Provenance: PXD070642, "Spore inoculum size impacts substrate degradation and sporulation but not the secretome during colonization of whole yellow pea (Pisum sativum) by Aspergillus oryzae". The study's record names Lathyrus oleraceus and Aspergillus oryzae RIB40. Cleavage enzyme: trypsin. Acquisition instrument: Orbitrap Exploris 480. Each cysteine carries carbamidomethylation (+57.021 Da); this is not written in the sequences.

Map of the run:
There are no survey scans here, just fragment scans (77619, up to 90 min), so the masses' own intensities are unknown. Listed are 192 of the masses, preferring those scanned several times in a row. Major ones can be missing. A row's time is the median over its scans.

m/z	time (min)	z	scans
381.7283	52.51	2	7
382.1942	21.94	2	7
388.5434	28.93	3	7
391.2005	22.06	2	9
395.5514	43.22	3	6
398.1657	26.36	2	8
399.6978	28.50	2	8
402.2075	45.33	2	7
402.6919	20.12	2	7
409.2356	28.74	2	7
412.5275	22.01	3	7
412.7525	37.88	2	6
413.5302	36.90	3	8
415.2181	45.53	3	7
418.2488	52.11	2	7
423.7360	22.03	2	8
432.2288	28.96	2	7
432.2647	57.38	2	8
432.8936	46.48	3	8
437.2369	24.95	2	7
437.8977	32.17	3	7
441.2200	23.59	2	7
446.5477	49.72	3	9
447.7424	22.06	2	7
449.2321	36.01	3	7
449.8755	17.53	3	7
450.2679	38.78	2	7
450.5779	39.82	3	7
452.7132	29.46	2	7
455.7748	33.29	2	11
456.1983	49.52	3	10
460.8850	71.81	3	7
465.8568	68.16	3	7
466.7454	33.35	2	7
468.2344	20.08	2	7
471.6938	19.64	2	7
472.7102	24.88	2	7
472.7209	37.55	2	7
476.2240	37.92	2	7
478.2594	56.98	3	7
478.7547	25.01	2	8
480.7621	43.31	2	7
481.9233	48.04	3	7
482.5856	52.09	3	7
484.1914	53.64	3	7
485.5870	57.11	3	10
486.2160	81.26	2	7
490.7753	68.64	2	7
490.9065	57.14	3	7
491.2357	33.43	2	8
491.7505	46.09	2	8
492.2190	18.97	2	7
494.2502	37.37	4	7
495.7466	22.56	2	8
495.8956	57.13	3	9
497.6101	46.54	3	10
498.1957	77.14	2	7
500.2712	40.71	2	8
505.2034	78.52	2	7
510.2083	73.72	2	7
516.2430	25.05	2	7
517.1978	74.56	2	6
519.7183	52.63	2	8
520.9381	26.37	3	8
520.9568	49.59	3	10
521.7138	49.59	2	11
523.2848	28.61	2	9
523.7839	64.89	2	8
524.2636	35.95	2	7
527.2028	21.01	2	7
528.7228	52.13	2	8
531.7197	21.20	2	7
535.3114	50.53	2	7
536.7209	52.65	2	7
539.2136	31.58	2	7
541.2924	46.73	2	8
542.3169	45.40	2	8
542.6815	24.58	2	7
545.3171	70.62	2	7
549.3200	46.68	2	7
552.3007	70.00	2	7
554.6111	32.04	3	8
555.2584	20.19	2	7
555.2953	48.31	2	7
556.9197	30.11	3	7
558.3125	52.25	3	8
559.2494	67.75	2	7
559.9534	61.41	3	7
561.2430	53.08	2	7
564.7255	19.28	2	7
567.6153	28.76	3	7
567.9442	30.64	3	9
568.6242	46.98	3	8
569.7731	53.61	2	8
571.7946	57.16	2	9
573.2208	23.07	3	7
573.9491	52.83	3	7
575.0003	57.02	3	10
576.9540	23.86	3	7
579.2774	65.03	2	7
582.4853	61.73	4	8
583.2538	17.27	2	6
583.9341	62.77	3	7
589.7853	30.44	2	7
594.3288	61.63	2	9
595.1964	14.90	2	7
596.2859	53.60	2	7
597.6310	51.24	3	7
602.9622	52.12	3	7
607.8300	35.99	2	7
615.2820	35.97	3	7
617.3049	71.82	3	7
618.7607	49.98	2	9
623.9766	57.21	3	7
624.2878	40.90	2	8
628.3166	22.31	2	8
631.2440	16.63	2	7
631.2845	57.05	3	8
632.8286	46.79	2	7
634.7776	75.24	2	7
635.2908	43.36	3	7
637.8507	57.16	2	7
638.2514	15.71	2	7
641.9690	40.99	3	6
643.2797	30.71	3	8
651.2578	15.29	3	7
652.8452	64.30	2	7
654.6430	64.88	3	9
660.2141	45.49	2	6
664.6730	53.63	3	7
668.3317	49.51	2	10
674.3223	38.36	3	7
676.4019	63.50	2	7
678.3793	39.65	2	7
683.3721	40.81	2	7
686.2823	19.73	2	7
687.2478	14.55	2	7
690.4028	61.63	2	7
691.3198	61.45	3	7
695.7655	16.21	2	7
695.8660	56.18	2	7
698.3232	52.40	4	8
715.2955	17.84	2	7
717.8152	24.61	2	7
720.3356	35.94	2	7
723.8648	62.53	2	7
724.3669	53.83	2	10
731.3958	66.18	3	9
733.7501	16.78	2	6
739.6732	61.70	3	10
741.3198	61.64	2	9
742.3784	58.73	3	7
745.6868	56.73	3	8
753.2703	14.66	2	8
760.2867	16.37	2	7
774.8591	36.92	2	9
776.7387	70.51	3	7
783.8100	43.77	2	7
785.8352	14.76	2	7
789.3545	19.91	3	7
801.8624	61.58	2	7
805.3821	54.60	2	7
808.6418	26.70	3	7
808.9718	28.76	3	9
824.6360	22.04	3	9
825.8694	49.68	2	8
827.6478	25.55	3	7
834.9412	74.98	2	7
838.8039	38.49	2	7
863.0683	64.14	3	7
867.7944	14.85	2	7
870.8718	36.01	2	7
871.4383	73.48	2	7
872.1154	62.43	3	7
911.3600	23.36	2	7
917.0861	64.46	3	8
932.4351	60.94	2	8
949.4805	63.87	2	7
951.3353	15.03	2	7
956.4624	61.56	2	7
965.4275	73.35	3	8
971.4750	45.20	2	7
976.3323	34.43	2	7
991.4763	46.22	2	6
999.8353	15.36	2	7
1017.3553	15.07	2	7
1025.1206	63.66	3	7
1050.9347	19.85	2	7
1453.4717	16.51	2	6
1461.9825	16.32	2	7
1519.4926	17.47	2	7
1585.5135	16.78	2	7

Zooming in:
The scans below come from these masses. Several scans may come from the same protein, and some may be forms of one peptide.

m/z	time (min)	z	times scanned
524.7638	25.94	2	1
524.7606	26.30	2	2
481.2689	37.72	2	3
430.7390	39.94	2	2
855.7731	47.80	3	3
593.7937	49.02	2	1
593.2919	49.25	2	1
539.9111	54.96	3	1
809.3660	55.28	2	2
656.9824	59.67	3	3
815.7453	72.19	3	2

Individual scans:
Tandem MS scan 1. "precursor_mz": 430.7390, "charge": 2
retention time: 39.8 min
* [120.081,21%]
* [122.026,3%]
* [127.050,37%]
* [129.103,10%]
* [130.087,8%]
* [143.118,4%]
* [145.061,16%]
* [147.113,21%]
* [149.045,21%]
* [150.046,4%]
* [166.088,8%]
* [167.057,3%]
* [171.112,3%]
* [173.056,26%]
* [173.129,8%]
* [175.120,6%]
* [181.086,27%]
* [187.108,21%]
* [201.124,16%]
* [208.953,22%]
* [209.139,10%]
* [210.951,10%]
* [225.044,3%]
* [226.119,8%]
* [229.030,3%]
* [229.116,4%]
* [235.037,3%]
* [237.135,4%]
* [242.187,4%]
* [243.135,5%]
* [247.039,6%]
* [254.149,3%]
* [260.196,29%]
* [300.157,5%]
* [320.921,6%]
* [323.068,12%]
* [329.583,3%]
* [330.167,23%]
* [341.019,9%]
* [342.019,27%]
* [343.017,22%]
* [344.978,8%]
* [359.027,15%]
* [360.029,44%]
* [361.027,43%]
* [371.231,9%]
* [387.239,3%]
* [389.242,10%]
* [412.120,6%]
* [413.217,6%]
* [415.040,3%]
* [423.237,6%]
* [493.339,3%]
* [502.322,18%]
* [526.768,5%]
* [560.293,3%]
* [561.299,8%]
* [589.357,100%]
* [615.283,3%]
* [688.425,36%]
Proposed peptide: GDVSLELK, 0.99
Annotated peaks:
589.357 y5
688.425 y6
260.196 y2
173.056 b2
330.167 SLE internal
147.113 y1
502.322 y4
145.061 a2
389.242 y3
129.103 y1-H2O
371.231 y3-H2O
130.087 y1-NH3
242.187 y2-H2O

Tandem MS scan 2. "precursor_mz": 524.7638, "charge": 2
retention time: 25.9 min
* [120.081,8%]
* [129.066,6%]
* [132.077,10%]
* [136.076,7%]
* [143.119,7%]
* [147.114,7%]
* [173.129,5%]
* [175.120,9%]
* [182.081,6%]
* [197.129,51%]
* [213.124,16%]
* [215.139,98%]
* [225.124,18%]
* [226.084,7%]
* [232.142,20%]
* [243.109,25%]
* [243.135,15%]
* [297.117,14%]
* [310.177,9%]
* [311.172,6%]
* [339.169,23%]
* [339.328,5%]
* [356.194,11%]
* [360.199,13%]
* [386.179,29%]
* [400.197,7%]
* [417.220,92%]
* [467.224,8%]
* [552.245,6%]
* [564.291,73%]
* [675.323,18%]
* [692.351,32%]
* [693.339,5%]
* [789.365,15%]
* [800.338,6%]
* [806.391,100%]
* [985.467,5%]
Proposed peptide: EINQFGQGR, 0.99
Annotated peaks:
806.391 y7
215.139 a2
417.220 y4
564.291 y5
692.351 y6
243.109 NQ internal
339.169 b3-H2O
232.142 y2
225.124 b2-H2O
675.323 y6-NH3
789.365 y7-NH3
243.135 b2
360.199 y3
356.194 INQ internal
175.120 y1
120.081 imm(F)
467.224 b4-H2O
400.197 y4-NH3

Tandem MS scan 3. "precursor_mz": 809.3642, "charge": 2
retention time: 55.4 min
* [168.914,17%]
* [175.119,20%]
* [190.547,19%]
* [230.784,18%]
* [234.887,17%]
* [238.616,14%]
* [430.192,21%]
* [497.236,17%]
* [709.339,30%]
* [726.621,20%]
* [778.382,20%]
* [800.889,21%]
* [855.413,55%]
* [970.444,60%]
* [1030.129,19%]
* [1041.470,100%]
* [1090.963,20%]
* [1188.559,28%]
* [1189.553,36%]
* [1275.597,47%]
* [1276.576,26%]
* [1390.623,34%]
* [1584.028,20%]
Proposed peptide: AGVDSFADFNQQYR, 0.99
Annotated peaks:
1041.470 y8
970.444 y7
855.413 y6
1275.597 y10
1189.553 y9 isotope
1390.623 y11
1188.559 y9
430.192 b5
175.119 y1

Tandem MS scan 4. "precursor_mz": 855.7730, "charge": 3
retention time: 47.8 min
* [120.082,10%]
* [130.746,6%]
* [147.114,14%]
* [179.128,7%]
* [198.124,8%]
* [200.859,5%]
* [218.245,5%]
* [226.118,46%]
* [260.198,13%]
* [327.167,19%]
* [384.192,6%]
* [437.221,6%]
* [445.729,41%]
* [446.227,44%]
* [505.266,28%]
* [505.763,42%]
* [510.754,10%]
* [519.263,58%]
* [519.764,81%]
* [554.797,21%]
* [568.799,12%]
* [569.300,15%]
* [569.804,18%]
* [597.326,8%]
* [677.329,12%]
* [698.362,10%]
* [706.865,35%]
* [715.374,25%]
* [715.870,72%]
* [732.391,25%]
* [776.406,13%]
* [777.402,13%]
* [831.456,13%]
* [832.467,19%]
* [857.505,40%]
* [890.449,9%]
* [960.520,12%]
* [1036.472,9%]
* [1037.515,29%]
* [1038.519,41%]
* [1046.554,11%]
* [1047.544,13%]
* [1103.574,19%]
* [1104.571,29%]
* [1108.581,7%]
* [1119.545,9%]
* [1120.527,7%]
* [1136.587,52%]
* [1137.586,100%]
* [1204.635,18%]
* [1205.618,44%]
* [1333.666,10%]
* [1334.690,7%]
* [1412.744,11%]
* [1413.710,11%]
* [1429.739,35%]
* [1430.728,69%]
Proposed peptide: PGSAQVHVNFVPQTGSQVTNQEIK, 0.98
Annotated peaks:
519.263 b10²⁺
1136.587 b11
446.227 b9²⁺ isotope
445.729 b9²⁺
706.865 y13-NH3²⁺
1429.739 y13
1037.515 b10
715.374 y13²⁺
732.391 y6
1103.574 y10
327.167 PQT internal
569.804 b11²⁺ 2nd isotope
569.300 b11²⁺ isotope
147.114 y1
776.406 b8
831.456 y7
260.198 y2
568.799 b11²⁺
1046.554 y9
510.754 b10-NH3²⁺
120.082 imm(F)
890.449 b9
384.192 PQTG internal
437.221 b9-NH3²⁺

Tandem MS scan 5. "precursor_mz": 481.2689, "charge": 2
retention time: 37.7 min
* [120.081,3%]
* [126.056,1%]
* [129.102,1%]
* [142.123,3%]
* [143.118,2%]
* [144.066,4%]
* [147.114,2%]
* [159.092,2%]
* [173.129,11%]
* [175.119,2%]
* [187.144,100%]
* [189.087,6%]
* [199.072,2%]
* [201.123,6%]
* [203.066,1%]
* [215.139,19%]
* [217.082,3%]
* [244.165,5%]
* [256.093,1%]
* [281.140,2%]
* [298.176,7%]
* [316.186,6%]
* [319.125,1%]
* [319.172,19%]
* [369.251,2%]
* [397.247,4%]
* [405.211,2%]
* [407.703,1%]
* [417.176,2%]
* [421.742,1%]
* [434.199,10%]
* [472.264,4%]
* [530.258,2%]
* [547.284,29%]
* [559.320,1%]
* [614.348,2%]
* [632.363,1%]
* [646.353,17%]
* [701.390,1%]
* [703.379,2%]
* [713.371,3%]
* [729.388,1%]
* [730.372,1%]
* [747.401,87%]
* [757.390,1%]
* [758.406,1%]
Proposed peptide: TITVLDGSR, 0.99
Annotated peaks:
187.144 a2
747.401 y7
547.284 y5
319.172 y3
215.139 b2
646.353 y6
173.129 TV-CO internal
434.199 y4
298.176 b3-H2O
316.186 b3
201.123 TV internal
472.264 parent-H2O²⁺
397.247 b4-H2O
175.119 y1
530.258 y5-NH3
417.176 y4-NH3
729.388 y7-H2O
421.742 y8-H2O²⁺
730.372 y7-NH3

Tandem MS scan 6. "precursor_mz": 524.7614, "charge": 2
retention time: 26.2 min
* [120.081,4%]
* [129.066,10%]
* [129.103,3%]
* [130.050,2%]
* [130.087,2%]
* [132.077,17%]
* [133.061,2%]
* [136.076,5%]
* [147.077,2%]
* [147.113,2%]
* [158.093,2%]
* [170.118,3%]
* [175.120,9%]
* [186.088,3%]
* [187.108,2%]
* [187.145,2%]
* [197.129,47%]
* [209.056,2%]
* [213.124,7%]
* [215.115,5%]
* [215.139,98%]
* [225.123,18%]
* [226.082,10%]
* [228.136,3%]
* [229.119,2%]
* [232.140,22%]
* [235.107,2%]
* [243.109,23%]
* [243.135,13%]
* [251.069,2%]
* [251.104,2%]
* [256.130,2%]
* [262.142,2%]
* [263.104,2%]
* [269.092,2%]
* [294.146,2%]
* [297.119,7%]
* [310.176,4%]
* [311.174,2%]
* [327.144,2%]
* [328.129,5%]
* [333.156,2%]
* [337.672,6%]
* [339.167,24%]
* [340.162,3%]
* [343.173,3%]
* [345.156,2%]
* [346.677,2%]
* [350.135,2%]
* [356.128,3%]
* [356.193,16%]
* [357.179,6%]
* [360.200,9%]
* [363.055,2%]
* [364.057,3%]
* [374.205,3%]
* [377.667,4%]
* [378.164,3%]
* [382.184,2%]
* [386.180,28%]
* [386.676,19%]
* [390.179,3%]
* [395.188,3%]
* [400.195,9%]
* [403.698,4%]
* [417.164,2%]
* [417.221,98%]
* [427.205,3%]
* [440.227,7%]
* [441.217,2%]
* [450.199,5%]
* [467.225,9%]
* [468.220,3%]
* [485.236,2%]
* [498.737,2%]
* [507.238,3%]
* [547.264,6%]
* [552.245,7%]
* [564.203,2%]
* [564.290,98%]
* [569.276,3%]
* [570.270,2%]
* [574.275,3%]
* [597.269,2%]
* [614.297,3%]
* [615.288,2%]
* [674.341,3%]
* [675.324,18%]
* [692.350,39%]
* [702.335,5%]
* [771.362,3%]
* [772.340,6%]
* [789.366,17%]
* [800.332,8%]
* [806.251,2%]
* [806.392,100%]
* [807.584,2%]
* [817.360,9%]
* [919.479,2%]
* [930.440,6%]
Same precursor as scan 2 and at about the same time. Recurring here: scan 2's b2, y1, y2, y3, y4, y5, y6 and y7.
Proposed peptide: EINQFGQGR, 0.99
Annotated peaks:
806.392 y7
215.139 a2
564.290 y5
417.221 y4
692.350 y6
339.167 b3-H2O
243.109 NQ internal
232.140 y2
225.123 b2-H2O
675.324 y6-NH3
789.366 y7-NH3
356.193 INQ internal
243.135 b2
400.195 y4-NH3
467.225 b4-H2O
360.200 y3
175.120 y1
547.264 y5-NH3
357.179 b3
215.115 y2-NH3
120.081 imm(F)
403.698 y7²⁺
343.173 y3-NH3
390.179 NQF internal
228.136 IN internal
395.188 y7-NH3²⁺
614.297 b5-H2O
186.088 GQ internal
919.479 y8
485.236 b4
158.093 y1-NH3
346.677 y6²⁺
333.156 QFG internal

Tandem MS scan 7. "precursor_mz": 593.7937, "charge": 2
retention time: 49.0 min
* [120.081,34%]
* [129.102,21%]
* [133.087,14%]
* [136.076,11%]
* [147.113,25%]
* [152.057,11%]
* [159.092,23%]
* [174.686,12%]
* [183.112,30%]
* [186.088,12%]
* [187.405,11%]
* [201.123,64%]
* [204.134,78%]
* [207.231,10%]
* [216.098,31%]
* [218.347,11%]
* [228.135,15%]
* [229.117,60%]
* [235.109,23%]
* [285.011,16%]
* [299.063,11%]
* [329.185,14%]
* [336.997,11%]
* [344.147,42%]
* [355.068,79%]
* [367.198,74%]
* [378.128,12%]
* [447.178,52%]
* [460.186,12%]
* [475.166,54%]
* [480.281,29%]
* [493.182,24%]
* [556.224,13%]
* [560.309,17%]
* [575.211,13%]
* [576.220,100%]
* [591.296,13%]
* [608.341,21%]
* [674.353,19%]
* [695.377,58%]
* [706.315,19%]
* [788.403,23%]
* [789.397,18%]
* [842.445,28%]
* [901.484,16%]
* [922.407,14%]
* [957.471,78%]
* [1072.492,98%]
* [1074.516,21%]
Proposed peptide: IDDFSQIYGK at M+1, 0.99
Annotated peaks:
1072.492 y9
204.134 y2
957.471 y8
367.198 y3
201.123 a2
229.117 b2
695.377 y6
344.147 b3
120.081 imm(F)
216.098 SQ internal
480.281 y4
842.445 y7
147.113 y1
235.109 FS internal
129.102 y1-H2O
608.341 y5
706.315 b6
329.185 SQI internal
378.128 DDF internal
136.076 imm(Y)

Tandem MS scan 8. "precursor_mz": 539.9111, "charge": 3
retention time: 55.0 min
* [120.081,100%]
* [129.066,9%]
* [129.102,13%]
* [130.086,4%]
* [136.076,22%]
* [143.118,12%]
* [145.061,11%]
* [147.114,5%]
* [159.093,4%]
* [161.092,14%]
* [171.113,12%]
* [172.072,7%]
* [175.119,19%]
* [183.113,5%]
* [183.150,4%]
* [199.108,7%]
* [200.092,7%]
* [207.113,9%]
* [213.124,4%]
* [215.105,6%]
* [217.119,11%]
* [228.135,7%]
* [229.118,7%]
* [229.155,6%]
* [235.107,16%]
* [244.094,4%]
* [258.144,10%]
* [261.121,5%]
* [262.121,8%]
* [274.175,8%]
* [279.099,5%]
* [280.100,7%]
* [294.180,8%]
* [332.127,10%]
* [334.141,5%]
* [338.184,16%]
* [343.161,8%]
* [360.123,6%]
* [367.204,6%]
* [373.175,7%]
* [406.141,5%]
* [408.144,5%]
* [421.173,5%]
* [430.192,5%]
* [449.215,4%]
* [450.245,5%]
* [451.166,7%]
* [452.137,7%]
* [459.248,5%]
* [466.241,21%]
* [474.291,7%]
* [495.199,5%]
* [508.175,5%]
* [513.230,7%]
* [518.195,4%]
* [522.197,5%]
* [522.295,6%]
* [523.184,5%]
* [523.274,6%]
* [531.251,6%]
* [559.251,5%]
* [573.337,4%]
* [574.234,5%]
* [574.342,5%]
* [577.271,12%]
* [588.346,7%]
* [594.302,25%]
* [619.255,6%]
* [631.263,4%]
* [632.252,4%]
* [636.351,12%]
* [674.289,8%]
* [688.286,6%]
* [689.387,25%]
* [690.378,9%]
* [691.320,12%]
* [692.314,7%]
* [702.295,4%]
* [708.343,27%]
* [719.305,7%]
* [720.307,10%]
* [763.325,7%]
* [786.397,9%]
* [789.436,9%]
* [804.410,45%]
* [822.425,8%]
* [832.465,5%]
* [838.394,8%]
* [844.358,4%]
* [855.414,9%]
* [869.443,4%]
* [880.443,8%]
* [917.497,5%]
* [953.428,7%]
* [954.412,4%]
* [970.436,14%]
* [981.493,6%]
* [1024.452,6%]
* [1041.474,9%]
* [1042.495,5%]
Same neutral mass as scan 3, in a different charge state and at about the same time. The peaks in common include that scan's b5, y1, y6, y7 and y8.
Proposed peptide: AGVDSFADFNQQYR, 0.99
Annotated peaks:
120.081 imm(F)
708.343 y5
594.302 y4
136.076 imm(Y)
466.241 y3
175.119 y1
338.184 y2
970.436 y7
577.271 b6
691.320 y5-NH3
129.066 b2
855.414 y6
1041.474 y8
838.394 y6-NH3
343.161 b4
763.325 b8
228.135 b3
1024.452 b10
430.192 b5
559.251 b6-H2O
421.173 DSFA internal
334.141 FAD internal
449.215 y3-NH3

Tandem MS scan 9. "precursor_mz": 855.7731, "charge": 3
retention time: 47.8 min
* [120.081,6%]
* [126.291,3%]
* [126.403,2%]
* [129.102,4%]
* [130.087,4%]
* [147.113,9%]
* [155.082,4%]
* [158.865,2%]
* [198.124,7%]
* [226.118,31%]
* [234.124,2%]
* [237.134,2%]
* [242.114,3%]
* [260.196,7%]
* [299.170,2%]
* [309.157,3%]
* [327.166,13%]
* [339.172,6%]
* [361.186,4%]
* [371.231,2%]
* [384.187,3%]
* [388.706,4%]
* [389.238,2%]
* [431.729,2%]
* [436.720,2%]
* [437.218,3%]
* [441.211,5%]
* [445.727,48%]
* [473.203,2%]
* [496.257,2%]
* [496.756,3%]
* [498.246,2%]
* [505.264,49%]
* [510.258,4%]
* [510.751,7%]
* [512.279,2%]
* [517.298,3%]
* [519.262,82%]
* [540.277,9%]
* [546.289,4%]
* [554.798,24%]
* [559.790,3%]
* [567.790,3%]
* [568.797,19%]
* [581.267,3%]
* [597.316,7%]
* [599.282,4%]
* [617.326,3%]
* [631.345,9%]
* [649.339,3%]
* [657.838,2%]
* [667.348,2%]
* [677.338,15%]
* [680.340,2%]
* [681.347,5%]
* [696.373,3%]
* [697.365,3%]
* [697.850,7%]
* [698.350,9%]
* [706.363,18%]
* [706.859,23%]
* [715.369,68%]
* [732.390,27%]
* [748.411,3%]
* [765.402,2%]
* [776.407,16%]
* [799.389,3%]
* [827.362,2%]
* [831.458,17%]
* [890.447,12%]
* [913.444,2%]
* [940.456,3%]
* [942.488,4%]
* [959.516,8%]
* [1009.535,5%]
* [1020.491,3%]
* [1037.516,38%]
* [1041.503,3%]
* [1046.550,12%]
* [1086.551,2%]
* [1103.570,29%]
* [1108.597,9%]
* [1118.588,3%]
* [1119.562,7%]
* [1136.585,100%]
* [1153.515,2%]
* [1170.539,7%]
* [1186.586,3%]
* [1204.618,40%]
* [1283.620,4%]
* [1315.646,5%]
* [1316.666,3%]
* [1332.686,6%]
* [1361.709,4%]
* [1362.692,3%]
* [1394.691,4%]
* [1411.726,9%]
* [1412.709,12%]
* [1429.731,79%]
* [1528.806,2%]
The same precursor as scan 4 and at about the same time. The peaks in common include that scan's y1, y2, y6, y7, y9, y10, y13 and y13²⁺.
Proposed peptide: PGSAQVHVNFVPQTGSQVTNQEIK, 0.99
Annotated peaks:
1136.585 b11
519.262 b10²⁺
1429.731 y13
715.369 y13²⁺
445.727 b9²⁺
1204.618 y11
1037.516 b10
226.118 PQ internal
1103.570 y10
732.390 y6
706.859 y13-NH3²⁺
568.797 b11²⁺
706.363 y13-H2O²⁺
831.458 y7
776.407 b8
677.338 b7
327.166 PQT internal
1412.709 y13-NH3
1046.550 y9
890.447 b9
540.277 b6
147.113 y1
1411.726 y13-H2O
1108.597 a11
631.345 y5
959.516 y8
198.124 PQ-CO internal
510.751 b10-NH3²⁺
1119.562 b11-NH3
260.196 y2
339.172 b7²⁺
120.081 imm(F)
1332.686 y12
1315.646 y12-NH3
441.211 b5
681.347 b13²⁺
388.706 b8²⁺
1361.709 b13
599.282 PQTGSQ internal
510.258 b10-H2O²⁺
942.488 y8-NH3
155.082 b2
361.186 VNF internal
130.087 y1-NH3
129.102 y1-H2O
617.326 b12²⁺
1020.491 b10-NH3
649.339 a7
309.157 PQT-H2O internal
437.218 b9-NH3²⁺
384.187 PQTG internal
242.114 b3
517.298 y4
748.411 a8
559.790 b11-H2O²⁺
436.720 b9-H2O²⁺
657.838 y12-H2O²⁺
512.279 a6
473.203 TNQE internal
237.134 VH internal
299.170 AQV internal
389.238 y3
1528.806 y14
1086.551 y10-NH3
371.231 y3-H2O
498.246 HVNF internal

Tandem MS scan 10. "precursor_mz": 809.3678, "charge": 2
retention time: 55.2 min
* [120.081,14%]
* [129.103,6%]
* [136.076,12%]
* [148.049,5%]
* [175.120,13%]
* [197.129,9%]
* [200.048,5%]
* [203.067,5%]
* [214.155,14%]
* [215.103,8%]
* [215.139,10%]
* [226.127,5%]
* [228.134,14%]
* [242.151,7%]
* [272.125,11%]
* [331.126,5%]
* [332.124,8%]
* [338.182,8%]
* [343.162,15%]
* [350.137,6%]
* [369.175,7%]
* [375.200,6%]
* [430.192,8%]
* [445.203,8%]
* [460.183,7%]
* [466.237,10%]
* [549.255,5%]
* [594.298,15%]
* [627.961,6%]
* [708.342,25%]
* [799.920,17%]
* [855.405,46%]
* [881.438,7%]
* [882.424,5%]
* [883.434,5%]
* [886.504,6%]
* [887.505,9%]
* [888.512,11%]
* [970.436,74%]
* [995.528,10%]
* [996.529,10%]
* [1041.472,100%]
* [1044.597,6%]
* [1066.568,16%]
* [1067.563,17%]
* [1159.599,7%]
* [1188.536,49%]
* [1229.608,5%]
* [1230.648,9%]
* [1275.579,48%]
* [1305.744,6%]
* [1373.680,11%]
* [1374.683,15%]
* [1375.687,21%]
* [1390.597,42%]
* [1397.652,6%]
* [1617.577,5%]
Same precursor as scan 3 and at about the same time. The peaks in common include scan 3's b5, y1, y6, y7, y8, y9, y10 and y11.
Proposed peptide: AGVDSFADFNQQYR, 0.99
Annotated peaks:
1041.472 y8
970.436 y7
1188.536 y9
1275.579 y10
855.405 y6
1390.597 y11
708.342 y5
343.162 b4
594.298 y4
228.134 b3
120.081 imm(F)
175.120 y1
136.076 imm(Y)
272.125 GVD internal
466.237 y3
430.192 b5
332.124 DSF-H2O internal
338.182 y2
215.103 VD internal
350.137 DSF internal
203.067 DS internal

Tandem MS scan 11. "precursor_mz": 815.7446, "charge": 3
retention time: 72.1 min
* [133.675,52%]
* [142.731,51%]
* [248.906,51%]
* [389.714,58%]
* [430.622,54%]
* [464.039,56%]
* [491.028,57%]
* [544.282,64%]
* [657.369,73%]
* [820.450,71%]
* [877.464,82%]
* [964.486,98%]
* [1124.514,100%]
Proposed peptide: IGHIDVTPFVELCSGYISPGQR, 0.60
Annotated peaks:
1124.514 y10
964.486 y9
877.464 y8
657.369 y6
544.282 y5

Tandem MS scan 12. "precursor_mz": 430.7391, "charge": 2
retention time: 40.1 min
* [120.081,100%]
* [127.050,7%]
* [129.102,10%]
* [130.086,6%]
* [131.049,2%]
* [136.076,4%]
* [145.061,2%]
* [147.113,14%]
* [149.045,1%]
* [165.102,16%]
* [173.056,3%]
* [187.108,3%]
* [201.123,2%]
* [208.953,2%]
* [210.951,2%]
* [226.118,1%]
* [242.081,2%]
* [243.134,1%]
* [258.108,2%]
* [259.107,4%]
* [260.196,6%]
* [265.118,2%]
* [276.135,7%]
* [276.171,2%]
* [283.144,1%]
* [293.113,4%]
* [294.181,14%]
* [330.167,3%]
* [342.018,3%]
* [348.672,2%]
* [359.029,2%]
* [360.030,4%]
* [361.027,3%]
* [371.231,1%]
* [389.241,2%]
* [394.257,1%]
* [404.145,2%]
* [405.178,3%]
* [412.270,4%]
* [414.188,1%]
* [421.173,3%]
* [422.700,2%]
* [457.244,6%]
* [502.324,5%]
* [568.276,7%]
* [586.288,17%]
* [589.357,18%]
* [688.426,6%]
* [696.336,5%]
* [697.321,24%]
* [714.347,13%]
The same precursor as scan 1 and at about the same time. The peaks in common include scan 1's b2, y1, y2, y3, y4, y5 and y6.
Proposed peptide: GDVSLELK, 0.99
Annotated peaks:
589.357 y5
147.113 y1
129.102 y1-H2O
130.086 y1-NH3
260.196 y2
688.426 y6
502.324 y4
173.056 b2
145.061 a2
389.241 y3
371.231 y3-H2O

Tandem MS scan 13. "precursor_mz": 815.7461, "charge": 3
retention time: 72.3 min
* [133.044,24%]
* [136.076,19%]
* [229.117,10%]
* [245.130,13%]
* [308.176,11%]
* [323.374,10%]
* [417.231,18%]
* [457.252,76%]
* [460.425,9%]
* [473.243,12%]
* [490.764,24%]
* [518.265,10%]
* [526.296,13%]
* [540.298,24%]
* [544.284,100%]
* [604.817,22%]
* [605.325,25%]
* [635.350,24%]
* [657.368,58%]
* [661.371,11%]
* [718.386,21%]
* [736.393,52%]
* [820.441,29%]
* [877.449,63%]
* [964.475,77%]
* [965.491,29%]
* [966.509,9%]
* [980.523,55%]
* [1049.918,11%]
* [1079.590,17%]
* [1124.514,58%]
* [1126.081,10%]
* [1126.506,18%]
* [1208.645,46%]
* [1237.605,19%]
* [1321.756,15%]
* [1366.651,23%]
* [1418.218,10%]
Proposed peptide: IGHIDVTPFVELCSGYISPGQR, 0.99
Annotated peaks:
544.284 y5
964.475 y9
457.252 y4
877.449 y8
657.368 y6
1124.514 y10
980.523 b9
736.393 b7
1208.645 b11
820.441 y7
490.764 b9²⁺
133.044 imm(C(cam))
635.350 b6
540.298 b10²⁺
1366.651 y12
604.817 b11²⁺
718.386 b7-H2O
136.076 imm(Y)
1237.605 y11
417.231 b8²⁺
1079.590 b10
245.130 PF internal
473.243 PFVE internal
661.371 b12²⁺
308.176 b3
518.265 b5-H2O
229.117 ID internal

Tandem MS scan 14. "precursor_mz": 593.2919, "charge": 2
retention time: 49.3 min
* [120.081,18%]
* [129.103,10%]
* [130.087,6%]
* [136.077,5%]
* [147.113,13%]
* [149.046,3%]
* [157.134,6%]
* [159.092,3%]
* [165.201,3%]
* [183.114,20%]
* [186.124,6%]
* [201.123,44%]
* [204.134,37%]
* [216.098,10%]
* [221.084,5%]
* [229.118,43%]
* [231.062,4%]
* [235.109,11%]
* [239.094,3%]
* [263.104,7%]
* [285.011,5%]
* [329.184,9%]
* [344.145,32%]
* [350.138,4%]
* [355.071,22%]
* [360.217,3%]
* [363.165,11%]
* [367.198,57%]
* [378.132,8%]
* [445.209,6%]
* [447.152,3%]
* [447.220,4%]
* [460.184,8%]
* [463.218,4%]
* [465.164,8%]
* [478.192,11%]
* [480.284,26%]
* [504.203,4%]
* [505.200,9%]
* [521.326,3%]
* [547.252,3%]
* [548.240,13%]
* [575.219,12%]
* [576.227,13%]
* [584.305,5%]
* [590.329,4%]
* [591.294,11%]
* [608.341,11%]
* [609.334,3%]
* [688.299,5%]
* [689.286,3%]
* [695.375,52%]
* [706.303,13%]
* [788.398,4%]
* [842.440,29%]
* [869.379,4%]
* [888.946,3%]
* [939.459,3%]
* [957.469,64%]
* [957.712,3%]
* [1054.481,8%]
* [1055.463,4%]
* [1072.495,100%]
Proposed peptide: IDDFSQIYGK, 0.99
Annotated peaks:
1072.495 y9
957.469 y8
367.198 y3
695.375 y6
201.123 a2
229.118 b2
204.134 y2
344.145 b3
842.440 y7
480.284 y4
120.081 imm(F)
706.303 b6
147.113 y1
235.109 FS internal
608.341 y5
478.192 DFSQ internal
363.165 FSQ internal
216.098 SQ internal
129.103 y1-H2O
329.184 SQI internal
1054.481 y9-H2O
465.164 DDFS internal
378.132 DDF internal
263.104 DF internal
186.124 y2-H2O
130.087 y1-NH3
136.077 imm(Y)
688.299 b6-H2O
1055.463 y9-NH3
231.062 DD internal
939.459 y8-H2O

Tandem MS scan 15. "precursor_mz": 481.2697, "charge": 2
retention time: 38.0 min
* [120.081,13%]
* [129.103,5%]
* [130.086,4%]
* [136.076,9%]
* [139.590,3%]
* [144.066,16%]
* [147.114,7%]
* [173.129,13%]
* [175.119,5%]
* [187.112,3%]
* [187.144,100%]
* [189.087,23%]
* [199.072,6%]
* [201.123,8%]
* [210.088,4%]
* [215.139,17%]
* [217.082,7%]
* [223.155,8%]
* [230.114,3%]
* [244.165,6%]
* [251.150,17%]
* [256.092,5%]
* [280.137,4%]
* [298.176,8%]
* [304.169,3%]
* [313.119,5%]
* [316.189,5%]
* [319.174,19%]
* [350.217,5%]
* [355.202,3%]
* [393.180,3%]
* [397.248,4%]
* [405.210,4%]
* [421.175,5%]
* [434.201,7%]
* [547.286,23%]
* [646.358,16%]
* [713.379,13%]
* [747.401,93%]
Same precursor as scan 5 and at about the same time. Shared peaks include that scan's b2, b3, y1, y3, y4, y5, y6 and y7.
Proposed peptide: TITVLDGSR, 0.99
Annotated peaks:
187.144 a2
747.401 y7
547.286 y5
319.174 y3
215.139 b2
646.358 y6
173.129 TV-CO internal
201.123 TV internal
298.176 b3-H2O
434.201 y4
175.119 y1
316.189 b3
397.248 b4-H2O

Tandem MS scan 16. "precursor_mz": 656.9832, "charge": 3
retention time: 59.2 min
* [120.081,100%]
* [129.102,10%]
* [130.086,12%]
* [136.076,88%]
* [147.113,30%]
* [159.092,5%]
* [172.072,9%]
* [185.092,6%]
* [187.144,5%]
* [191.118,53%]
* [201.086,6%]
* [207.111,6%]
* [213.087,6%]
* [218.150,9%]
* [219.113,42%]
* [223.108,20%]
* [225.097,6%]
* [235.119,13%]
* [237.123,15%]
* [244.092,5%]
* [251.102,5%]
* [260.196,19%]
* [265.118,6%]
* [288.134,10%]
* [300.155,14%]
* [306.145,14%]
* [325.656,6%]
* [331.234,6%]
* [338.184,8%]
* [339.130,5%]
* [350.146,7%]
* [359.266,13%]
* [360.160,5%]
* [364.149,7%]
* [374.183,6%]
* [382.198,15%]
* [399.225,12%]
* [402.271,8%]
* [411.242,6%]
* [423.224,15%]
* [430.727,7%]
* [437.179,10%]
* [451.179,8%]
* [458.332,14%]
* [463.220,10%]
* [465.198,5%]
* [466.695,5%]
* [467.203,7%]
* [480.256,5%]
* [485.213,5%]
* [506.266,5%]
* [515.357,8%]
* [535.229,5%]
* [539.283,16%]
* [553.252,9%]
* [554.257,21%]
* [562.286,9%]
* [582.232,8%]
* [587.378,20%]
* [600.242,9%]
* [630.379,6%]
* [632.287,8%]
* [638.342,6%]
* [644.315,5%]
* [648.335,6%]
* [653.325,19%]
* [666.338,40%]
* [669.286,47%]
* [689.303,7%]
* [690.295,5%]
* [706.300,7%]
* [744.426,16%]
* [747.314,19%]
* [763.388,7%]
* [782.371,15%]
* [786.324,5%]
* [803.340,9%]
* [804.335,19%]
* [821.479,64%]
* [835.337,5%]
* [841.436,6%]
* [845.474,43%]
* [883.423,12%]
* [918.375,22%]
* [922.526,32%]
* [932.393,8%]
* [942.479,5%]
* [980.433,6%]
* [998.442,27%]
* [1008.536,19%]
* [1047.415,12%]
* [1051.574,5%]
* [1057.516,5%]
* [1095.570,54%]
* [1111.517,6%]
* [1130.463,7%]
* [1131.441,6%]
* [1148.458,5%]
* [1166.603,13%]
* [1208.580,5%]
Proposed peptide: DPHSYFGNETYAEVVIK, 0.99
Annotated peaks:
120.081 imm(F)
136.076 imm(Y)
821.479 y7
922.526 y8
147.113 y1
918.375 b8
587.378 y5
804.335 b7
747.314 b6
260.196 y2
300.155 AEV internal
458.332 y4
359.266 y3
399.225 AEVV internal
1047.415 b9
130.086 y1-NH3
437.179 b4
463.220 YAEV internal
129.102 y1-H2O
600.242 b5
451.179 b8-NH3²⁺
632.287 PHSYF internal
582.232 b5-H2O
689.303 PHSYFG internal
364.149 YAE internal
350.146 b3
1130.463 b10-H2O
185.092 a2
411.242 y7²⁺
1131.441 b10-NH3
213.087 b2
485.213 PHSY internal
535.229 HSYF internal
1148.458 b10
465.198 ETYA internal
1051.574 y9
786.324 b7-H2O
Likely also present: FASYTNDIALAK, charge 2, m/z 657.34; its peaks: y2 218.150, b2 219.113, b3 306.145, y3 331.234, y4 402.271, y5 515.357, y6 630.379, y7 744.426, y8 845.474, y9 1008.536, y10 1095.570, y11 1166.603

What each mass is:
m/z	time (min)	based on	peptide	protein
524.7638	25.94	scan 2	EINQFGQGR	DNA, SC005 (Q2USX2)
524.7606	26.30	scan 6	EINQFGQGR	DNA, SC005 (Q2USX2)
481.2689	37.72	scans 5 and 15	TITVLDGSR	DNA, SC005 (Q2USX2)
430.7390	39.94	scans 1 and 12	GDVSLELK	DNA, SC005 (Q2USX2)
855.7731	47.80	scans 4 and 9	PGSAQVHVNFVPQTGSQVTNQEIK	DNA, SC005 (Q2USX2)
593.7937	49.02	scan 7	IDDFSQIYGK at M+1	DNA, SC005 (Q2USX2)
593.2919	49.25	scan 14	IDDFSQIYGK	DNA, SC005 (Q2USX2)
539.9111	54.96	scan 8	AGVDSFADFNQQYR	DNA, SC005 (Q2USX2)
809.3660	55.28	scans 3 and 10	AGVDSFADFNQQYR	DNA, SC005 (Q2USX2)
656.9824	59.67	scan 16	DPHSYFGNETYAEVVIK	DNA, SC005 (Q2USX2)
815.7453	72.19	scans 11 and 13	IGHIDVTPFVELCSGYISPGQR	DNA, SC005 (Q2USX2)

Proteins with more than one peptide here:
- Scans 1, 2, 3, 4, 5, 6, 7, 8, 9, 10, 12, 13, 14, 15 and 16: 8 peptides of DNA, SC005 (AO090005000254, Q2USX2). These scans cover residues 334-347, 373-403, 445-471, 516-539 and 568-584 of its 858 residues. Scan 11 may belong here too.